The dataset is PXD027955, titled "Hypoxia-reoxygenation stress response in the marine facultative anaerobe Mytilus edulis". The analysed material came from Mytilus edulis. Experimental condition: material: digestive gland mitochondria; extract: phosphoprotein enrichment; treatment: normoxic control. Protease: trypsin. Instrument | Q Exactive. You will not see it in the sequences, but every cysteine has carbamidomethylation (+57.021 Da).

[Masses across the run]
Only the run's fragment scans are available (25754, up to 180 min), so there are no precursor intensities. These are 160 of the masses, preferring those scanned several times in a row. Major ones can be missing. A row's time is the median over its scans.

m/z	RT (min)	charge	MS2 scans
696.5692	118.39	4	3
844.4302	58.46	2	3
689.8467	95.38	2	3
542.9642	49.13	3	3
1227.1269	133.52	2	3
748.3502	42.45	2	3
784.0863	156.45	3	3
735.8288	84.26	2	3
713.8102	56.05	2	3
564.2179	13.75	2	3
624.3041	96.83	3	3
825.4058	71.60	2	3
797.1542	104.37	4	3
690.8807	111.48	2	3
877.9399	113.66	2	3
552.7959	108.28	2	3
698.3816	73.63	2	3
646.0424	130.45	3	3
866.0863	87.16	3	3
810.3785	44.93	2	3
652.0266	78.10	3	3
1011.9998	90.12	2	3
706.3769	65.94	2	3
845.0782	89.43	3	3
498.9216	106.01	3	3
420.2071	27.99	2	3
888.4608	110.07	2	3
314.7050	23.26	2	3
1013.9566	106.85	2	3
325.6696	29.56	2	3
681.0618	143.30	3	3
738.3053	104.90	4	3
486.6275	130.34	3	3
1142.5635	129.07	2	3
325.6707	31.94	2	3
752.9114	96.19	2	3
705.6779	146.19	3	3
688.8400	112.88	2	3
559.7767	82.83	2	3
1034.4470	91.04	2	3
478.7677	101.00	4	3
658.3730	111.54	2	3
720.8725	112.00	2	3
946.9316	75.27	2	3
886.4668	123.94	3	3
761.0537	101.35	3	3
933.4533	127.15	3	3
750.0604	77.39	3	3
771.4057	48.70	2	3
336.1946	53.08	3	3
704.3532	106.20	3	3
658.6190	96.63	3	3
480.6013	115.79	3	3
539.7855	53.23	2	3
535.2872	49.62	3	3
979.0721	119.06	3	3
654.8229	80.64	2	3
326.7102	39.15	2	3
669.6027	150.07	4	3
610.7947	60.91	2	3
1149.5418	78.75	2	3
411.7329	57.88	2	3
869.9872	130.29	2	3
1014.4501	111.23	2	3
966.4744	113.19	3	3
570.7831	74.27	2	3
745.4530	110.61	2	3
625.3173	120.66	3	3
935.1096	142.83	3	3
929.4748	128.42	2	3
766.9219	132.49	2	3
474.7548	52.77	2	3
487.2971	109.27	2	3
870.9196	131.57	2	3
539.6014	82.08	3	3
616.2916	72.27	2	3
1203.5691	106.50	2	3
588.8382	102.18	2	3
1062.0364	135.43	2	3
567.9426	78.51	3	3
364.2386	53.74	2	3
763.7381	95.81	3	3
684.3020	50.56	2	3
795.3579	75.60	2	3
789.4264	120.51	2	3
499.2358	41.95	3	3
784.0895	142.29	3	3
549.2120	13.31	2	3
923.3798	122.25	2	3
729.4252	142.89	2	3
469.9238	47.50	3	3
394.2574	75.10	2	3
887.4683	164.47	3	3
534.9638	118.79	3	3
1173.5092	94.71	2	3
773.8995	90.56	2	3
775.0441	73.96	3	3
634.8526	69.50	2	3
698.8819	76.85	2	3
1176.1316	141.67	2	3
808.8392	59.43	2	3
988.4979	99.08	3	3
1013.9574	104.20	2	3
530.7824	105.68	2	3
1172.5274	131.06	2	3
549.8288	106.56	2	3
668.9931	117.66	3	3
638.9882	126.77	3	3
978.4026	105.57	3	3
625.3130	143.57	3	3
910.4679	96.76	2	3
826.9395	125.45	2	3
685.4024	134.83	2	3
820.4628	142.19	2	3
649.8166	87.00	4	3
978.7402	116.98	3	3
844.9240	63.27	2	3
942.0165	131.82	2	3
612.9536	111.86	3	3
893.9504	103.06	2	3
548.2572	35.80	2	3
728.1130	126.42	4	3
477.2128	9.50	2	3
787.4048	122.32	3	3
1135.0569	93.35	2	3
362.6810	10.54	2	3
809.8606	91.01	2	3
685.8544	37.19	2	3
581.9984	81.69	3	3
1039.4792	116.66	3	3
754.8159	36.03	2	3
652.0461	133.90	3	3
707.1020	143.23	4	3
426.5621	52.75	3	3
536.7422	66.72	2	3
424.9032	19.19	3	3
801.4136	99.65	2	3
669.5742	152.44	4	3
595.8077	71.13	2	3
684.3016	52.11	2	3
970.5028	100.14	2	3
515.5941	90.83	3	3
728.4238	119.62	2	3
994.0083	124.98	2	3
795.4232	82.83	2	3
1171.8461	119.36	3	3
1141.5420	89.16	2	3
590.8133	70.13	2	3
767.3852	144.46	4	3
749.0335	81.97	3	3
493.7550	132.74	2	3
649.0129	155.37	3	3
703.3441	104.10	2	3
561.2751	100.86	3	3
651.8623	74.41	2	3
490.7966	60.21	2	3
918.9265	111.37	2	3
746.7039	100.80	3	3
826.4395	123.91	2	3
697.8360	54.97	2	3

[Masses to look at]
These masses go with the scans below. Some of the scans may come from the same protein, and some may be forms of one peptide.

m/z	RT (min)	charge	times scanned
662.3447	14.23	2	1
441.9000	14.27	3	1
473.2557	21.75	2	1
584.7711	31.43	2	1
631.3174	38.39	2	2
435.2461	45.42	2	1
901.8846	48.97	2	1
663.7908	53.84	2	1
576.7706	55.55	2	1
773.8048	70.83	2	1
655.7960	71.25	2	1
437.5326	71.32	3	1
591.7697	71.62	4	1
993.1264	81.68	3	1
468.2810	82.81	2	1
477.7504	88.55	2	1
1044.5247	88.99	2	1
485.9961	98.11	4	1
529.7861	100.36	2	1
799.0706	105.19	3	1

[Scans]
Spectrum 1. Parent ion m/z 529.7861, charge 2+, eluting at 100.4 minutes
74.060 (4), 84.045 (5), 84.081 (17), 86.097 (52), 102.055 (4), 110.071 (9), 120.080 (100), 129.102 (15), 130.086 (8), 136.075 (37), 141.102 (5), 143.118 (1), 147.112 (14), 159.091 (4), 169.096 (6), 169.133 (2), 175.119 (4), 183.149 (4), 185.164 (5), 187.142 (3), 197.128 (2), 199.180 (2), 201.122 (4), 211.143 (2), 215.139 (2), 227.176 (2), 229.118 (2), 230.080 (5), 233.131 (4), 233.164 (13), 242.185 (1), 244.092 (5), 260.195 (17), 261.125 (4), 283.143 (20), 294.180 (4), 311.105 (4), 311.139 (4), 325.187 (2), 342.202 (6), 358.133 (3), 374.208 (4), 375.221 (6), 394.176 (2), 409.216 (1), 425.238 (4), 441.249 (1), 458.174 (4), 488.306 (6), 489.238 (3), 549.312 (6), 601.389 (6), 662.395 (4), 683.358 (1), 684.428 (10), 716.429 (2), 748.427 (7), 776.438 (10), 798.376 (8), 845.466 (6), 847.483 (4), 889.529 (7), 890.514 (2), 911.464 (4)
Top hit: FYM(ox)ILDLK - near certain
What each peak is: 84.081 immonium K-NH3, 86.097 immonium L/I, 120.080 immonium F, 129.102 y1-H2O+, 130.086 y1-NH3+, 136.075 immonium Y, 147.112 y1+, 199.180 internal IL-CO, 201.122 internal LD-CO, 227.176 internal IL, 229.118 internal LD, 233.131 internal M(ox)I-CO, 242.185 y2-H2O+, 260.195 y2+, 261.125 internal M(ox)I, 283.143 a2+, 311.105 internal YM(ox), 311.139 b2+, 342.202 internal ILD, 374.208 internal M(ox)IL, 375.221 y3+, 394.176 b3-CH4SO+, 458.174 b3+, 488.306 y4+, 489.238 internal M(ox)ILD, 601.389 y5+, 684.428 y6-CH4SO+, 748.427 y6+

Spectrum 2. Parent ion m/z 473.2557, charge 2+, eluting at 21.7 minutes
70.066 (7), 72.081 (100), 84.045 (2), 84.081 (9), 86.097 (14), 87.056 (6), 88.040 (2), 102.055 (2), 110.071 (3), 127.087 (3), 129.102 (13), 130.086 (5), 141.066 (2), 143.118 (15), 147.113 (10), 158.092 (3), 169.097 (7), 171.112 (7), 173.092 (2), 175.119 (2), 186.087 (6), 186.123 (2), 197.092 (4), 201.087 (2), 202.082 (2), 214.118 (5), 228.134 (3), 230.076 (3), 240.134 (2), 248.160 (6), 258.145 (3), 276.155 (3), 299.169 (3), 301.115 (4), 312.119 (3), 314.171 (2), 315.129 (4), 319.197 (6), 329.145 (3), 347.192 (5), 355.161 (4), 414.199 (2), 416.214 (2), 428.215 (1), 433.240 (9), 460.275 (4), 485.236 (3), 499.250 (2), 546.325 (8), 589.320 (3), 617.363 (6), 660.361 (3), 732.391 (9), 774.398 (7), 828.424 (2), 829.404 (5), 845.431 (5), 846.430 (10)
Top hit: VNDALNATK - near certain
What each peak is: 72.081 immonium V, 84.081 immonium K-NH3, 86.097 immonium L/I, 87.056 immonium N, 88.040 immonium D, 129.102 y1-H2O+, 130.086 y1-NH3+, 147.113 y1+, 158.092 internal NA-CO, 173.092 internal AT, 186.087 internal NA, 186.123 a2+, 197.092 b2-NH3+, 202.082 internal ND-CO, 214.118 b2+, 228.134 internal LN, 230.076 internal ND, 248.160 y2+, 299.169 internal ALN, 301.115 internal NDA, 312.119 b3-NH3+, 319.197 y3+, 329.145 b3+, 414.199 internal NDAL, 416.214 y4-NH3+, 433.240 y4+, 546.325 y5+, 617.363 y6+, 732.391 y7+, 828.424 y8-H2O+, 829.404 y8-NH3+, 846.430 y8+

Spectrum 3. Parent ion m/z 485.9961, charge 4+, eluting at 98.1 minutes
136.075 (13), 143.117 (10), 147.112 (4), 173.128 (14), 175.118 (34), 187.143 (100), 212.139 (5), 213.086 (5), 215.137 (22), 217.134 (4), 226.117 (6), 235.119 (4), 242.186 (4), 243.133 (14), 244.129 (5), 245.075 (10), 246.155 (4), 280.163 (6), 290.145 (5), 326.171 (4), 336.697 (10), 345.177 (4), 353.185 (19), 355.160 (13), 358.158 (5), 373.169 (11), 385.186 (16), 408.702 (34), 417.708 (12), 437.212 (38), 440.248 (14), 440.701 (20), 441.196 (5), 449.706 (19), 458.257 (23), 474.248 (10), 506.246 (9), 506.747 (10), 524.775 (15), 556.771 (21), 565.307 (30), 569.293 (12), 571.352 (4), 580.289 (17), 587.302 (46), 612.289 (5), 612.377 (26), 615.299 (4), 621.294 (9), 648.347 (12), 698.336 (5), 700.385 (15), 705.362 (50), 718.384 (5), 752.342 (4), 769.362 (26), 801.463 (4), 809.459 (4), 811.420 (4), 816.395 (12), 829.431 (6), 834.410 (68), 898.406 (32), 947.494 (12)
Top hit: TLKDELETIEGM(ox)KFDR - near certain
What each peak is: 175.118 y1+, 187.143 a2+, 215.137 b2+, 242.186 internal LK, 243.133 internal EL, 244.129 internal KD, 245.075 internal DE, 290.145 y2+, 353.185 y6-CH4SO++, 355.160 internal KDE-H2O, 358.158 internal DEL, 373.169 internal KDE, 385.186 y6++, 417.708 y7-CH4SO++, 437.212 y3+, 440.248 b4-H2O+, 440.701 y7-H2O++, 441.196 y7-NH3++, 449.706 y7++, 458.257 b4+, 474.248 y8-CH4SO++, 506.246 y8++, 506.747 y8++ iso1, 524.775 y9-CH4SO++, 556.771 y9++, 565.307 y4+, 569.293 b5-H2O+, 587.302 b5+, 612.289 y10-H2O++, 621.294 y10++, 648.347 y5-CH4SO+, 700.385 b6+, 705.362 y6-CH4SO+, 752.342 y6-NH3+, 769.362 y6+, 811.420 b7-H2O+, 829.431 b7+, 834.410 y7-CH4SO+, 898.406 y7+, 947.494 y8-CH4SO+

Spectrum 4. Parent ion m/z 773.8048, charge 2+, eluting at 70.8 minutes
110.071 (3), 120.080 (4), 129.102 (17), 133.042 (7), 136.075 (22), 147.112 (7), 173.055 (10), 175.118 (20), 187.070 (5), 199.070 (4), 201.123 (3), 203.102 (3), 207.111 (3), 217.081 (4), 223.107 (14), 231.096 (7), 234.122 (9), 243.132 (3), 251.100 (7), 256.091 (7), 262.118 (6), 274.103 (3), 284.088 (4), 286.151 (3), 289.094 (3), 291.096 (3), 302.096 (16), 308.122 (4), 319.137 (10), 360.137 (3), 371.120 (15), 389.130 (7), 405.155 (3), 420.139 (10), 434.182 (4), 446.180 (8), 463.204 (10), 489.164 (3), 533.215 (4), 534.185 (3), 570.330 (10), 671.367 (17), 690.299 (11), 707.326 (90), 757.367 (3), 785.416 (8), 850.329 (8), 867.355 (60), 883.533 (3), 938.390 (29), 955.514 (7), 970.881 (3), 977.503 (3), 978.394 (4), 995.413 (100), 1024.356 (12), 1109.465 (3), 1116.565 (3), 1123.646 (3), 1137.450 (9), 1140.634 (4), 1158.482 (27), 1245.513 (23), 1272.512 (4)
Top hit: DGESYGACPFCQR - near certain
What each peak is: 120.080 immonium F, 133.042 immonium C(cam), 136.075 immonium Y, 173.055 b2+, 175.118 y1+, 187.070 internal GE, 199.070 internal ES-H2O, 217.081 internal ES, 223.107 internal SY-CO, 251.100 internal SY, 274.103 a3+, 284.088 b3-H2O+, 286.151 y2-NH3+, 289.094 internal CQ, 302.096 b3+, 308.122 internal SYG, 371.120 b4-H2O+, 389.130 b4+, 405.155 internal CPF, 434.182 y6++, 446.180 y3-NH3+, 463.204 y3+, 533.215 internal PFCQ, 534.185 b5-H2O+, 690.299 y5-NH3+, 707.326 y5+, 850.329 y6-NH3+, 867.355 y6+, 938.390 y7+, 978.394 y8-NH3+, 995.413 y8+, 1158.482 y9+, 1245.513 y10+

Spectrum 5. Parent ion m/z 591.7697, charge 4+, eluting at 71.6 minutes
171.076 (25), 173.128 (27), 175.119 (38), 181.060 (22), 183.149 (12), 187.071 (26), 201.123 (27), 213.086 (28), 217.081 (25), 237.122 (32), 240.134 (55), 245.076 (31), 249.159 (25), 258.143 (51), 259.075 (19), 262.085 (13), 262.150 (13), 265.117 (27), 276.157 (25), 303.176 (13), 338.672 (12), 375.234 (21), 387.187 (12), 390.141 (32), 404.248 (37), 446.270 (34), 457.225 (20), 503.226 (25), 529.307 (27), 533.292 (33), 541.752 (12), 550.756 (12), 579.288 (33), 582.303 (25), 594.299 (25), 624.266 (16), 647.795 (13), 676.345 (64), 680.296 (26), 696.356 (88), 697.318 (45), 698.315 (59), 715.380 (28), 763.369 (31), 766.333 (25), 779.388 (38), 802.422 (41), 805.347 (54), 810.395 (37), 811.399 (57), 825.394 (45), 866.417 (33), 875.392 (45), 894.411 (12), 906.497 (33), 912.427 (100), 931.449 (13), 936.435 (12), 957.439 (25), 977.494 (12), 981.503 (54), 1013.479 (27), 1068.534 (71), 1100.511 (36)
Top hit: M(ox)NQIKDEIEM(ox)STSEYEKEK - near certain
What each peak is: 258.143 y2-H2O+, 262.085 b2+, 276.157 y2+, 387.187 internal EKE, 390.141 b3+, 404.248 y3+, 503.226 b4+, 533.292 y4+, 541.752 y9-H2O++, 550.756 y9++, 624.266 y10++, 696.356 y5+, 825.394 y6+, 875.392 b7+, 894.411 y7-H2O+, 912.427 y7+, 1013.479 y8+, 1100.511 y9+

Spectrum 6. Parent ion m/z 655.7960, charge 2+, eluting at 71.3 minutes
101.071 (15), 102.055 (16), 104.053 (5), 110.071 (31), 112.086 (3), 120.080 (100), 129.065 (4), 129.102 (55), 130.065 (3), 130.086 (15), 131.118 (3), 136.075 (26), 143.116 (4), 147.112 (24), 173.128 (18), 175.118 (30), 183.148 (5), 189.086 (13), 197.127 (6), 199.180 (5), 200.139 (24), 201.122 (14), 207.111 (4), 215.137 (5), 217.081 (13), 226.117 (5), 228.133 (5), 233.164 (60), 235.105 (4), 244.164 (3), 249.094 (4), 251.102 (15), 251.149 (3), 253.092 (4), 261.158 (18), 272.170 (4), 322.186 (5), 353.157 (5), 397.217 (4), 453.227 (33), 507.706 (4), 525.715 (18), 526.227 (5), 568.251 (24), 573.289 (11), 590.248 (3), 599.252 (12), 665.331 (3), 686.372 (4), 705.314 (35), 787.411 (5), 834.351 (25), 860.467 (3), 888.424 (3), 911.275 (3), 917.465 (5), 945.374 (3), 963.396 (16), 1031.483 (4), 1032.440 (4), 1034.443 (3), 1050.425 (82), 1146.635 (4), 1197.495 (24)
Top hit: IFSEEHDMFR - near certain
What each peak is: 102.055 immonium E, 104.053 immonium M, 110.071 immonium H, 112.086 immonium R-NH3, 120.080 immonium F, 175.118 y1+, 189.086 internal SE-CO, 207.111 internal FS-CO, 217.081 internal SE, 233.164 a2+, 235.105 internal FS, 253.092 internal HD, 261.158 b2+, 322.186 y2+, 353.157 y5++, 453.227 y3+, 525.715 y8++, 568.251 y4+, 590.248 y9-H2O++, 599.252 y9++, 705.314 y5+, 834.351 y6+, 963.396 y7+, 1050.425 y8+, 1197.495 y9+

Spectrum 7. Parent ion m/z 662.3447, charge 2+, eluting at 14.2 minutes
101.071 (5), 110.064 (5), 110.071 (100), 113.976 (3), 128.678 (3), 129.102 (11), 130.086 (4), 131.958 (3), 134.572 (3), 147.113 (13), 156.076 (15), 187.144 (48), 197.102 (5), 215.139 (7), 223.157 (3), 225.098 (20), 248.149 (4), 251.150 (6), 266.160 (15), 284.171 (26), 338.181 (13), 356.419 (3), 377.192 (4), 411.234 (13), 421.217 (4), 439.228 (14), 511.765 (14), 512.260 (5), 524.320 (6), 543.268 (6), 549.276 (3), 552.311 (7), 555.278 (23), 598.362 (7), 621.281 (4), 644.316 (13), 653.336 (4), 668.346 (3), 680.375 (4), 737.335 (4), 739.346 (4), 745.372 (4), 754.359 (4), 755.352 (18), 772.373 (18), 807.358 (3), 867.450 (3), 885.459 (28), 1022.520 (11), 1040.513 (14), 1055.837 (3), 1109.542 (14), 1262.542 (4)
Top hit: TLSHLQTMQHK - near certain
What each peak is: 101.071 immonium Q, 110.071 immonium H, 129.102 y1-H2O+, 130.086 y1-NH3+, 147.113 y1+, 187.144 a2+, 197.102 internal SH-CO, 215.139 b2+, 223.157 internal HL-CO, 225.098 internal SH, 251.150 internal HL, 266.160 y2-H2O+, 284.171 y2+, 338.181 internal LSH, 411.234 a4+, 421.217 b4-H2O+, 439.228 b4+, 511.765 y8++, 524.320 a5+, 543.268 y4+, 552.311 b5+, 555.278 y9++, 644.316 y5+, 653.336 precursor-H2O++, 680.375 b6+, 754.359 y6-H2O+, 755.352 y6-NH3+, 772.373 y6+, 867.450 y7-H2O+, 885.459 y7+, 1022.520 y8+, 1040.513 b9+, 1109.542 y9+

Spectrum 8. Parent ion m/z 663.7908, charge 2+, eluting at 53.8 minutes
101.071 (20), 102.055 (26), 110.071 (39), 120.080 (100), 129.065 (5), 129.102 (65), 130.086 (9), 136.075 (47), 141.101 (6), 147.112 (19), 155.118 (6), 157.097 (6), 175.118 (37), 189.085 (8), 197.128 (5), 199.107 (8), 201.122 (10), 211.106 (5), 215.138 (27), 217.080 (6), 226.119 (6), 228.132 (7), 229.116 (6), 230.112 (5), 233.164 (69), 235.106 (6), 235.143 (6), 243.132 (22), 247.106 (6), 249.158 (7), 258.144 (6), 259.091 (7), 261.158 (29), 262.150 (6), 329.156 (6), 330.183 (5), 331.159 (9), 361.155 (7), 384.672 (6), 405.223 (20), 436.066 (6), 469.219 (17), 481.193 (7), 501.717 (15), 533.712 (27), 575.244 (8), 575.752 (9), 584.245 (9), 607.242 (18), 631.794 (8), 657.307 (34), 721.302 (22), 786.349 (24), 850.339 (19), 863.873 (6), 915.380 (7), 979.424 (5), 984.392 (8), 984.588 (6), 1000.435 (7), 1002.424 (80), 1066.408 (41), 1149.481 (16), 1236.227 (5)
Relative to scan 6, the neutral mass is about 15.99 Da heavier. Shared peaks include that scan's b2+ and y1+. Shifted by that mass, divided by the ion's charge: scan 6's y3+ to 469.219, y4+ to 584.245, y5+ to 721.302, y5++ to 361.155, y6+ to 850.339.
Top hit: IFSEEHDM(ox)FR - near certain
What each peak is: 102.055 immonium E, 110.071 immonium H, 120.080 immonium F, 175.118 y1+, 189.085 internal SE-CO, 217.080 internal SE, 233.164 a2+, 235.106 internal FS, 259.091 internal EE, 261.158 b2+, 329.156 y5-CH4SO++, 330.183 b3-H2O+, 361.155 y5++, 405.223 y3-CH4SO+, 469.219 y3+, 481.193 y7-H2O++, 533.712 y8++, 575.244 y9-CH4SO++, 575.752 y9-CH4SO++ iso1, 584.245 y4+, 607.242 y9++, 657.307 y5-CH4SO+, 721.302 y5+, 786.349 y6-CH4SO+, 850.339 y6+, 1002.424 y8-CH4SO+, 1066.408 y8+, 1149.481 y9-CH4SO+

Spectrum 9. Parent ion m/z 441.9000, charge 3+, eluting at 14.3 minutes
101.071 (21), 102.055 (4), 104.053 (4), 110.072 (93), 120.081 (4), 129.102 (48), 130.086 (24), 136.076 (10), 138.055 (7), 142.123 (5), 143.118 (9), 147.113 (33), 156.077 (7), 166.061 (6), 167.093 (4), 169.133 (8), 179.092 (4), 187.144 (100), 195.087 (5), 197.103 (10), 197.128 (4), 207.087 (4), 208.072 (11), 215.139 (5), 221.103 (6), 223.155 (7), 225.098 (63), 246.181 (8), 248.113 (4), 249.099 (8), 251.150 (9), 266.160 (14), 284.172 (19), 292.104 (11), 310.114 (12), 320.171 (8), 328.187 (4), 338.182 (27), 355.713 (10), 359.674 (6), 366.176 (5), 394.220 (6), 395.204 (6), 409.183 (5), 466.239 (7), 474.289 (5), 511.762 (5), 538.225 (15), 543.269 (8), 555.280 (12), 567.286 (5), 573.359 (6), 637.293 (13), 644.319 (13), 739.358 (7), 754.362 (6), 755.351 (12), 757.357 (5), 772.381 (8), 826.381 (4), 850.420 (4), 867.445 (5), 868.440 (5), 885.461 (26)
The same neutral mass as scan 7, in a different charge state and at about the same time. Shared peaks include that scan's y1+, y2+, y4+, y5+, y6+, y7+, y8++ and y9++.
Top hit: TLSHLQTMQHK - near certain
What each peak is: 101.071 immonium Q, 104.053 immonium M, 110.072 immonium H, 129.102 y1-H2O+, 130.086 y1-NH3+, 147.113 y1+, 187.144 a2+, 197.103 internal SH-CO, 197.128 b2-H2O+, 207.087 internal SH-H2O, 215.139 b2+, 223.155 internal HL-CO, 225.098 internal SH, 251.150 internal HL, 266.160 y2-H2O+, 284.172 y2+, 320.171 internal LSH-H2O, 338.182 internal LSH, 394.220 y3-H2O+, 395.204 y3-NH3+, 466.239 internal SHLQ, 511.762 y8++, 543.269 y4+, 555.280 y9++, 644.319 y5+, 754.362 y6-H2O+, 755.351 y6-NH3+, 772.381 y6+, 867.445 y7-H2O+, 868.440 y7-NH3+, 885.461 y7+

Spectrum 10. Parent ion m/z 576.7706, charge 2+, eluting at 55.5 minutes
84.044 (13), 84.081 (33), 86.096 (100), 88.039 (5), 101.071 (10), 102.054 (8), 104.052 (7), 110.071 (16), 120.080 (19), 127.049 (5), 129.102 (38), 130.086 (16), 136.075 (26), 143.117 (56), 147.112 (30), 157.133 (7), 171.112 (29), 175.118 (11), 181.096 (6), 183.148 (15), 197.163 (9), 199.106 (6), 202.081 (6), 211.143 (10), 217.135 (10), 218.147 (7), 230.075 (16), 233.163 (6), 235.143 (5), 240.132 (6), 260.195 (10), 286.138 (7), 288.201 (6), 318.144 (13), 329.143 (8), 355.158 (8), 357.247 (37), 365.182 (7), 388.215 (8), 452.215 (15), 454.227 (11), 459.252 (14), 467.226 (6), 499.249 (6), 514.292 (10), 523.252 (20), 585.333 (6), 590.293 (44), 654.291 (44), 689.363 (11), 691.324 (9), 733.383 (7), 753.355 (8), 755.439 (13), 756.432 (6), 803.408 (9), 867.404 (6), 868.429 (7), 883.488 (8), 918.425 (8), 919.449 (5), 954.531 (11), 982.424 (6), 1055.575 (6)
Top hit: GLDNVMASM(ox)AK - near certain
What each peak is: 84.081 immonium K-NH3, 86.096 immonium L/I, 88.039 immonium D, 104.052 immonium M, 129.102 y1-H2O+, 130.086 y1-NH3+, 143.117 a2+, 147.112 y1+, 171.112 b2+, 218.147 y2+, 286.138 b3+, 329.143 internal DNV, 365.182 y3+, 388.215 y4-CH4SO+, 452.215 y4+, 459.252 y5-CH4SO+, 499.249 b5+, 523.252 y5+, 590.293 y6-CH4SO+, 654.291 y6+, 689.363 y7-CH4SO+, 753.355 y7+, 803.408 y8-CH4SO+, 867.404 y8+, 918.425 y9-CH4SO+, 982.424 y9+

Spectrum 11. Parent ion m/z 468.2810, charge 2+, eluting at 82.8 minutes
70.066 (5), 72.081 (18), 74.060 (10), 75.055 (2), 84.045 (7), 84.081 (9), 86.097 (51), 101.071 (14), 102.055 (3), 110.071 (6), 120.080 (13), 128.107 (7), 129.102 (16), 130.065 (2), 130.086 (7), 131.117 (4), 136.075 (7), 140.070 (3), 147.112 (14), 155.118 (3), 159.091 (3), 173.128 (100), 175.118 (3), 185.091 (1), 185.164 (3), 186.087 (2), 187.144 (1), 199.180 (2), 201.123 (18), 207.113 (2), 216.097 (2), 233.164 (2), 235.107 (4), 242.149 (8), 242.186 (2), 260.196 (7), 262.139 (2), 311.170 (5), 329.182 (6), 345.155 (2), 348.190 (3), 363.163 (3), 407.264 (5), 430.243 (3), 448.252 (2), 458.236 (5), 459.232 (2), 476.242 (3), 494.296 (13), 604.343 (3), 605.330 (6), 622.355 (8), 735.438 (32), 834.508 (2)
Top hit: TVLQSFLK - very likely; else SIQFISLK - long shot
What each peak is, assuming the first: 72.081 immonium V, 74.060 a1+, 84.045 immonium Q-NH3, 84.081 immonium K-NH3, 86.097 immonium L/I, 101.071 immonium Q, 120.080 immonium F, 129.102 y1-H2O+, 130.086 y1-NH3+, 147.112 y1+, 173.128 a2+, 201.123 b2+, 207.113 internal SF-CO, 216.097 internal QS, 235.107 internal SF, 242.149 internal LQ, 242.186 y2-H2O+, 260.196 y2+, 311.170 internal LQS-H2O, 329.182 internal LQS, 345.155 internal QSF-H2O, 348.190 internal SFL, 363.163 internal QSF, 407.264 y3+, 494.296 y4+, 604.343 y5-H2O+, 605.330 y5-NH3+, 622.355 y5+, 735.438 y6+, 834.508 y7+

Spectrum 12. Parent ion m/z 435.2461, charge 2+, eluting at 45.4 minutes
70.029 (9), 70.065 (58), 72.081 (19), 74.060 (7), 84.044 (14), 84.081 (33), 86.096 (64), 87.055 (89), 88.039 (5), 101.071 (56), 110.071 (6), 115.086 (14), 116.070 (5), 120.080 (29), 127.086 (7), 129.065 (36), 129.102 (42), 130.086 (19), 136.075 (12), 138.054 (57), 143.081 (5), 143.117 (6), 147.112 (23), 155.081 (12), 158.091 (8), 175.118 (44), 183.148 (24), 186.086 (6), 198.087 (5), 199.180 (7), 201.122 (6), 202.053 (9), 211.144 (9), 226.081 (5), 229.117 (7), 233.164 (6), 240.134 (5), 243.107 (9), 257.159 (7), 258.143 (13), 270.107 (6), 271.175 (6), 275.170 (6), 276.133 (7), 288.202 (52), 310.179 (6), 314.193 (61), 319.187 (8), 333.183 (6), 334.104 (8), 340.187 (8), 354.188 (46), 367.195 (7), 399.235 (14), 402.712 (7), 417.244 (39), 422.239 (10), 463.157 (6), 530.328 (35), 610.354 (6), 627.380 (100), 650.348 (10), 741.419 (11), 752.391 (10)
Top hit: GANPIEIR - near certain
What each peak is: 70.065 immonium P, 84.044 immonium E-H2O, 86.096 immonium L/I, 87.055 immonium N, 101.071 a2+, 129.065 b2+, 158.091 y1-NH3+, 175.118 y1+, 183.148 internal PI-CO, 186.086 internal AN, 211.144 internal PI, 226.081 b3-NH3+, 243.107 b3+, 271.175 y2-NH3+, 288.202 y2+, 314.193 y5++, 340.187 internal PIE, 399.235 y3-H2O+, 417.244 y3+, 530.328 y4+, 610.354 y5-NH3+, 627.380 y5+, 741.419 y6+

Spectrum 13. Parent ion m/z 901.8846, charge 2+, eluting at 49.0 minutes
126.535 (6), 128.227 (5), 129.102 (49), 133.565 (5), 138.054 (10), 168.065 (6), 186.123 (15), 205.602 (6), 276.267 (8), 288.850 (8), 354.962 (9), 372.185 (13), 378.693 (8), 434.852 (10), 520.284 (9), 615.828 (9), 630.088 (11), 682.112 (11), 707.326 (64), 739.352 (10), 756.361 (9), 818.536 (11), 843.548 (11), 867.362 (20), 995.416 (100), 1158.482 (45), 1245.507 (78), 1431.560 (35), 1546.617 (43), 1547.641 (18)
Against scan 4, the neutral mass is about 256.16 Da heavier. The peaks in common include scan 4's y5+, y6+, y8+, y9+ and y10+.
Top hit: AGKDGESYGACPFCQR - very likely
What each peak is: 186.123 internal GK, 372.185 b4+, 707.326 y5+, 867.362 y6+, 995.416 y8+, 1158.482 y9+, 1245.507 y10+, 1431.560 y12+, 1546.617 y13+

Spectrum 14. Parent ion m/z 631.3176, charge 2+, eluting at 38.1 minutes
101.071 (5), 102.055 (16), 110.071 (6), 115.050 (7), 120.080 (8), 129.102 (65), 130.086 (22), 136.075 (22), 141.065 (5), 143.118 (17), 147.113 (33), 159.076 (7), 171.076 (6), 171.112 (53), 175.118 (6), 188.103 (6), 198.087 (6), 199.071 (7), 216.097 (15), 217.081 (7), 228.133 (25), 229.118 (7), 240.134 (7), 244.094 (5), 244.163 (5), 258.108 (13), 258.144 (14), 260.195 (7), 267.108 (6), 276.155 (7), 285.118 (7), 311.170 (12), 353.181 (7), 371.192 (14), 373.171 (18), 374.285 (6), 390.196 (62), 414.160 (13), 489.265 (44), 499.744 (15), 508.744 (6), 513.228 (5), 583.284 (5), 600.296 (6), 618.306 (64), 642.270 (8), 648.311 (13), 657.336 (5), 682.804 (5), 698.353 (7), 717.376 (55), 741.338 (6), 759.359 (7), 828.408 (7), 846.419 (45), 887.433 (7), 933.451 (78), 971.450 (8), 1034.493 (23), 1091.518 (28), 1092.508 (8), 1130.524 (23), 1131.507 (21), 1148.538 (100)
Top hit: IGGTSEVEVNEK - near certain
What each peak is: 102.055 immonium E, 115.050 internal GG, 129.102 y1-H2O+, 130.086 y1-NH3+, 141.065 internal GT-H2O, 143.118 a2+, 147.113 y1+, 159.076 internal GT, 171.112 b2+, 198.087 internal GGT-H2O, 199.071 internal SE-H2O, 216.097 internal GGT, 217.081 internal SE, 228.133 b3+, 229.118 internal EV, 244.094 internal NE, 258.144 y2-H2O+, 276.155 y2+, 311.170 b4-H2O+, 373.171 y3-NH3+, 390.196 y3+, 489.265 y4+, 508.744 y9-H2O++, 600.296 y5-H2O+, 618.306 y5+, 717.376 y6+, 828.408 y7-H2O+, 846.419 y7+, 933.451 y8+, 1034.493 y9+, 1091.518 y10+, 1130.524 y11-H2O+, 1131.507 y11-NH3+, 1148.538 y11+

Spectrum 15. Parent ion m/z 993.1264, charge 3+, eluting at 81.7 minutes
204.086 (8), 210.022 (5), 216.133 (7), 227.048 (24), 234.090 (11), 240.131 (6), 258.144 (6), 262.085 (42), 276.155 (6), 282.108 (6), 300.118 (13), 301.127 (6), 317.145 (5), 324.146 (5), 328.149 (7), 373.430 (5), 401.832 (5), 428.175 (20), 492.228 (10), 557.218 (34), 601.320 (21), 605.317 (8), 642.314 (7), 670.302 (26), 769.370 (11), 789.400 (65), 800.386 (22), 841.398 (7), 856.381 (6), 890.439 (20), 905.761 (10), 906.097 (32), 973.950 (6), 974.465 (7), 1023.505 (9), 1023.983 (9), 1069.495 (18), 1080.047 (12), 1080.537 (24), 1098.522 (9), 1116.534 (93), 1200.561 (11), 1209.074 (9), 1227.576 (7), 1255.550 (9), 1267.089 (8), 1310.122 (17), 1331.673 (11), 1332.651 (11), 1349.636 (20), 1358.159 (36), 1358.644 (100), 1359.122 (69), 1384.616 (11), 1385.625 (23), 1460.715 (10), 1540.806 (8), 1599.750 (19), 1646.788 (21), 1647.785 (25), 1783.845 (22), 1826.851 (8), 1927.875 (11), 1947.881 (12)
Top hit: TCPSDQEIVYHWESKPETPSLSEEK with an M+1 precursor - likely; else TCPSDQ(deam)EIVYHWESKPETPSLSEEK - long shot
What each peak is, assuming the first: 234.090 a2+, 258.144 y2-H2O+, 262.085 b2+, 276.155 y2+, 282.108 internal PSD-H2O, 300.118 internal PSD, 328.149 internal PET, 428.175 internal PSDQ, 492.228 y4+, 557.218 internal PSDQE, 605.317 y5+, 670.302 internal PSDQEI, 789.400 y7+, 890.439 y8+, 905.761 y23+++, 906.097 y23+++ iso1, 973.950 y16++, 1023.505 y17++, 1080.047 y18++, 1098.522 y10-H2O+, 1116.534 y10+, 1331.673 y12+, 1349.636 y23-NH3++, 1358.159 y23++, 1460.715 y13+, 1646.788 y14+, 1647.785 y14+ iso1, 1783.845 y15+

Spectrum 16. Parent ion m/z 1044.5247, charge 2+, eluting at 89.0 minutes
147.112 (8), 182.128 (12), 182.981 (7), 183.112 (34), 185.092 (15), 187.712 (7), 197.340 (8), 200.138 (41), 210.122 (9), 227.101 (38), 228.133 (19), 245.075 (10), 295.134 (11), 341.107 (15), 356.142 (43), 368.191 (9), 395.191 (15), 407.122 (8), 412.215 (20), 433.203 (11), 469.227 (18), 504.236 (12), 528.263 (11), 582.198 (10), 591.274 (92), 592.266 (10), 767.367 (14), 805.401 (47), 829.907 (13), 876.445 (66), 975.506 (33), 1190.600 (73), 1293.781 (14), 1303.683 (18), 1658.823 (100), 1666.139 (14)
Top hit: QVTTPEEISQVATISANGDK - near certain
What each peak is: 147.112 y1+, 200.138 a2+, 210.122 b2-H2O+, 227.101 internal PE, 228.133 b2+, 356.142 internal PEE, 412.215 b4-H2O+, 433.203 y4+, 469.227 internal PEEI, 504.236 y5+, 591.274 y6+, 767.367 b7-H2O+, 805.401 y8+, 829.907 y16++, 876.445 y9+, 975.506 y10+, 1190.600 y12+, 1303.683 y13+, 1658.823 y16+

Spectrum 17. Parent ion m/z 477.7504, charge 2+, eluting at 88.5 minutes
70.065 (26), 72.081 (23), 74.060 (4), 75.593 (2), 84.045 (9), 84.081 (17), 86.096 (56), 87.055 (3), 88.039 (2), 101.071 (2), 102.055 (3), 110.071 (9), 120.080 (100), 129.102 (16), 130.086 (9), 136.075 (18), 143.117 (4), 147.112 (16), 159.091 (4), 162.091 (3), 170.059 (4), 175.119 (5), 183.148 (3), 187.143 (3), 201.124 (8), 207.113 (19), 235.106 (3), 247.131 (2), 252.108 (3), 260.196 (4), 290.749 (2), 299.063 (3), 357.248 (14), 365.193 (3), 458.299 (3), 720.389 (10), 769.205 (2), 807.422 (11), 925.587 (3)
Top hit: FSFDTPIK - near certain
What each peak is: 70.065 immonium P, 74.060 immonium T, 84.081 immonium K-NH3, 86.096 immonium L/I, 88.039 immonium D, 120.080 immonium F, 129.102 y1-H2O+, 130.086 y1-NH3+, 147.112 y1+, 207.113 a2+, 235.106 b2+, 260.196 y2+, 357.248 y3+, 458.299 y4+, 720.389 y6+, 807.422 y7+

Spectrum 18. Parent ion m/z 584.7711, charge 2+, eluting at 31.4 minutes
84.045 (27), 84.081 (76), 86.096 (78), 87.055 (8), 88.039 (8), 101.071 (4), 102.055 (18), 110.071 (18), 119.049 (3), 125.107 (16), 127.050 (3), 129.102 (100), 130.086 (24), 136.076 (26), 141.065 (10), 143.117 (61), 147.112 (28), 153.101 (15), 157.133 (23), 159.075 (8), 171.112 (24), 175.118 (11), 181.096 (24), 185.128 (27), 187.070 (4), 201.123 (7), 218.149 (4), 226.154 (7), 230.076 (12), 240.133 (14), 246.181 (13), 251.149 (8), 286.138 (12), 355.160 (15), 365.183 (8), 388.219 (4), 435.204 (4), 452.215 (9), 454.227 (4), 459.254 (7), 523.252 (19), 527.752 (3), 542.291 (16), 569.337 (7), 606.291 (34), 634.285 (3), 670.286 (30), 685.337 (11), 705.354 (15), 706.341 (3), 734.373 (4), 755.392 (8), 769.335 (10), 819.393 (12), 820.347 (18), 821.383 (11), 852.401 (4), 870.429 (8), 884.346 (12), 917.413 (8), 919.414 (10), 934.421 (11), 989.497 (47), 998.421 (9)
Relative to scan 10, this peptide measures about 16.00 Da heavier. Shared peaks include that scan's b2+, b3+, y1+, y2+, y3+, y4+ and y5+. Moved by the same mass: scan 10's y6+ to 670.286, y9+ to 998.421.
Top hit: GLDNVM(ox)ASM(ox)AK - near certain
What each peak is: 84.081 immonium K-NH3, 86.096 immonium L/I, 87.055 immonium N, 88.039 immonium D, 129.102 y1-H2O+, 130.086 y1-NH3+, 143.117 a2+, 147.112 y1+, 153.101 b2-H2O+, 171.112 b2+, 201.123 y2-NH3+, 218.149 y2+, 286.138 b3+, 365.183 y3+, 388.219 y4-CH4SO+, 452.215 y4+, 459.254 y5-CH4SO+, 523.252 y5+, 606.291 y6-CH4SO+, 670.286 y6+, 705.354 y7-CH4SO+, 819.393 y8-CH4SO+, 934.421 y9-CH4SO+, 998.421 y9+

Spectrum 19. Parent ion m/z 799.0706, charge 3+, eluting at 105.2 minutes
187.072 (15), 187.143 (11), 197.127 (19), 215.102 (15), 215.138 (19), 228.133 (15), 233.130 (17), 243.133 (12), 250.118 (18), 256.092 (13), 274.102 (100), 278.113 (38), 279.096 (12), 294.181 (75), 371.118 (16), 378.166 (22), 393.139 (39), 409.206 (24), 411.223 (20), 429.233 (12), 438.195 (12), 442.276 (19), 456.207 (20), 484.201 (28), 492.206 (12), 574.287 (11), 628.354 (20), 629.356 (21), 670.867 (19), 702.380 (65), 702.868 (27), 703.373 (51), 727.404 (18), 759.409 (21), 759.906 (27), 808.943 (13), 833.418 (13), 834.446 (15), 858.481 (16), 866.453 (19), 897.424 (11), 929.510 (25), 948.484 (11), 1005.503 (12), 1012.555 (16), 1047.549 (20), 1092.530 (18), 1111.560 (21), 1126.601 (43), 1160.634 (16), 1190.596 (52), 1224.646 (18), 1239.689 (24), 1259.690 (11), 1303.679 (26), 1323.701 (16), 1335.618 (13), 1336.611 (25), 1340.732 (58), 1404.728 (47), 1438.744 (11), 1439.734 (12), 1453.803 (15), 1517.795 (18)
Top hit: SGELNYDVITINM(ox)ARPPVDFK - near certain
What each peak is: 256.092 b3-H2O+, 274.102 b3+, 294.181 y2+, 378.166 internal YDV, 393.139 internal NYD, 409.206 y3+, 429.233 internal DVIT, 484.201 b5-NH3+, 492.206 internal NYDV, 670.867 y12-CH4SO++, 702.380 y6+, 702.868 y12++, 759.409 y13++, 759.906 y13++ iso1, 808.943 y14++, 858.481 y7+, 866.453 y15++, 929.510 y8+, 1012.555 y9-CH4SO+, 1126.601 y10-CH4SO+, 1190.596 y10+, 1239.689 y11-CH4SO+, 1303.679 y11+, 1340.732 y12-CH4SO+, 1404.728 y12+, 1453.803 y13-CH4SO+

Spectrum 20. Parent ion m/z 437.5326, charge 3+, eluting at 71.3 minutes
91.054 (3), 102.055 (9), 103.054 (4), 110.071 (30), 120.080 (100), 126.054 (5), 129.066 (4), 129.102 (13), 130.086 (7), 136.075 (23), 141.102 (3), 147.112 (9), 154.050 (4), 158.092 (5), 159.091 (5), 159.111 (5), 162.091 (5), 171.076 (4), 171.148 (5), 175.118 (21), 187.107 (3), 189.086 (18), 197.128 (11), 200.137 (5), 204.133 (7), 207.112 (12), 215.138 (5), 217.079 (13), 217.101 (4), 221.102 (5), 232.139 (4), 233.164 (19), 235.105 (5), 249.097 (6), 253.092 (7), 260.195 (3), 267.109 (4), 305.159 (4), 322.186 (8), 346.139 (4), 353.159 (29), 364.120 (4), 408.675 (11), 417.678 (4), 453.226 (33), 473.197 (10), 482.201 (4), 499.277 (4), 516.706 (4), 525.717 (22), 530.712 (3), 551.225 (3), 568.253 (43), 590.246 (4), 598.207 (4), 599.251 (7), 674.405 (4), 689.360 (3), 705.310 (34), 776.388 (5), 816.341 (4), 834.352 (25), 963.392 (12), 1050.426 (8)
The same neutral mass as scan 6, at another charge and at about the same time. The peaks in common include scan 6's y4+, y5+, y5++, y6+, y7+, y8+, y8++ and y9++.
Top hit: IFSEEHDMFR - near certain
What each peak is: 102.055 immonium E, 110.071 immonium H, 120.080 immonium F, 158.092 y1-NH3+, 175.118 y1+, 189.086 internal SE-CO, 207.112 internal FS-CO, 217.079 internal SE, 233.164 a2+, 235.105 internal FS, 249.097 internal EH-H2O, 253.092 internal HD, 267.109 internal EH, 305.159 y2-NH3+, 322.186 y2+, 353.159 y5++, 408.675 y6-H2O++, 417.678 y6++, 453.226 y3+, 473.197 y7-H2O++, 482.201 y7++, 516.706 y8-H2O++, 525.717 y8++, 551.225 y4-NH3+, 568.253 y4+, 590.246 y9-H2O++, 599.251 y9++, 705.310 y5+, 816.341 y6-H2O+, 834.352 y6+, 963.392 y7+, 1050.426 y8+

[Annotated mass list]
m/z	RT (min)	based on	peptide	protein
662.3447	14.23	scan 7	TLSHLQTMQHK	Long-chain specific acyl-CoA dehydrogenase, mitochondrial (A0A8S3TNH9)
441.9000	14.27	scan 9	TLSHLQTMQHK	Long-chain specific acyl-CoA dehydrogenase, mitochondrial (A0A8S3TNH9)
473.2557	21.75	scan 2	VNDALNATK	Heat shock protein 60 (A0A8S3QF81)
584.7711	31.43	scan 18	GLDNVM(ox)ASM(ox)AK	Long-chain specific acyl-CoA dehydrogenase, mitochondrial (A0A8S3TNH9)
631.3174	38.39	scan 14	IGGTSEVEVNEK	Heat shock protein 60 (A0A8S3QF81)
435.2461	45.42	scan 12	GANPIEIR	Heat shock protein 60 (A0A8S3QF81)
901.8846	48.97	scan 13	AGKDGESYGACPFCQR	CLIC2 (A0A8S3T1F6)
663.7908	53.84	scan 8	IFSEEHDM(ox)FR	Long-chain specific acyl-CoA dehydrogenase, mitochondrial (A0A8S3TNH9)
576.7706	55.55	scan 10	GLDNVMASM(ox)AK	Long-chain specific acyl-CoA dehydrogenase, mitochondrial (A0A8S3TNH9)
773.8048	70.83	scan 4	DGESYGACPFCQR	CLIC2 (A0A8S3T1F6)
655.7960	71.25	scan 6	IFSEEHDMFR	Long-chain specific acyl-CoA dehydrogenase, mitochondrial (A0A8S3TNH9)
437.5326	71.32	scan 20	IFSEEHDMFR	Long-chain specific acyl-CoA dehydrogenase, mitochondrial (A0A8S3TNH9)
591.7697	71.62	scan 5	M(ox)NQIKDEIEM(ox)STSEYEKEK	Heat shock protein 60 (A0A8S3QF81)
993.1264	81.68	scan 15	TCPSDQEIVYHWESKPETPSLSEEK with an M+1 precursor (uncertain)	CLIC2 (A0A8S3T1F6)
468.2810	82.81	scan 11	TVLQSFLK	-
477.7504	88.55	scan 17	FSFDTPIK	CLIC2 (A0A8S3T1F6)
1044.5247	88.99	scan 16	QVTTPEEISQVATISANGDK	Heat shock protein 60 (A0A8S3QF81)
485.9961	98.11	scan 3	TLKDELETIEGM(ox)KFDR	Heat shock protein 60 (A0A8S3QF81)
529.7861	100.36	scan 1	FYM(ox)ILDLK	CLIC2 (A0A8S3T1F6)
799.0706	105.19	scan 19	SGELNYDVITINM(ox)ARPPVDFK	CLIC2 (A0A8S3T1F6)

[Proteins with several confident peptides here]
- Scans 1, 4, 13, 15, 17 and 19: 6 peptides of CLIC2 (MEDL_40750, A0A8S3T1F6). These scans cover residues 19-63, 203-227 and 241-248 of its 249 residues.
- Scans 2, 3, 5, 12, 14 and 16: 6 peptides of Heat shock protein 60 (MEDL_10529, A0A8S3QF81). These scans cover residues 157-164, 184-203, 229-244, 394-412, 429-440 and 444-452 of its 602 residues.
- Scans 6, 7, 8, 9, 10, 18 and 20: 3 peptides of Long-chain specific acyl-CoA dehydrogenase, mitochondrial (MEDL_44626, A0A8S3TNH9). These scans cover residues 59-68, 330-340 and 366-376 of its 436 residues.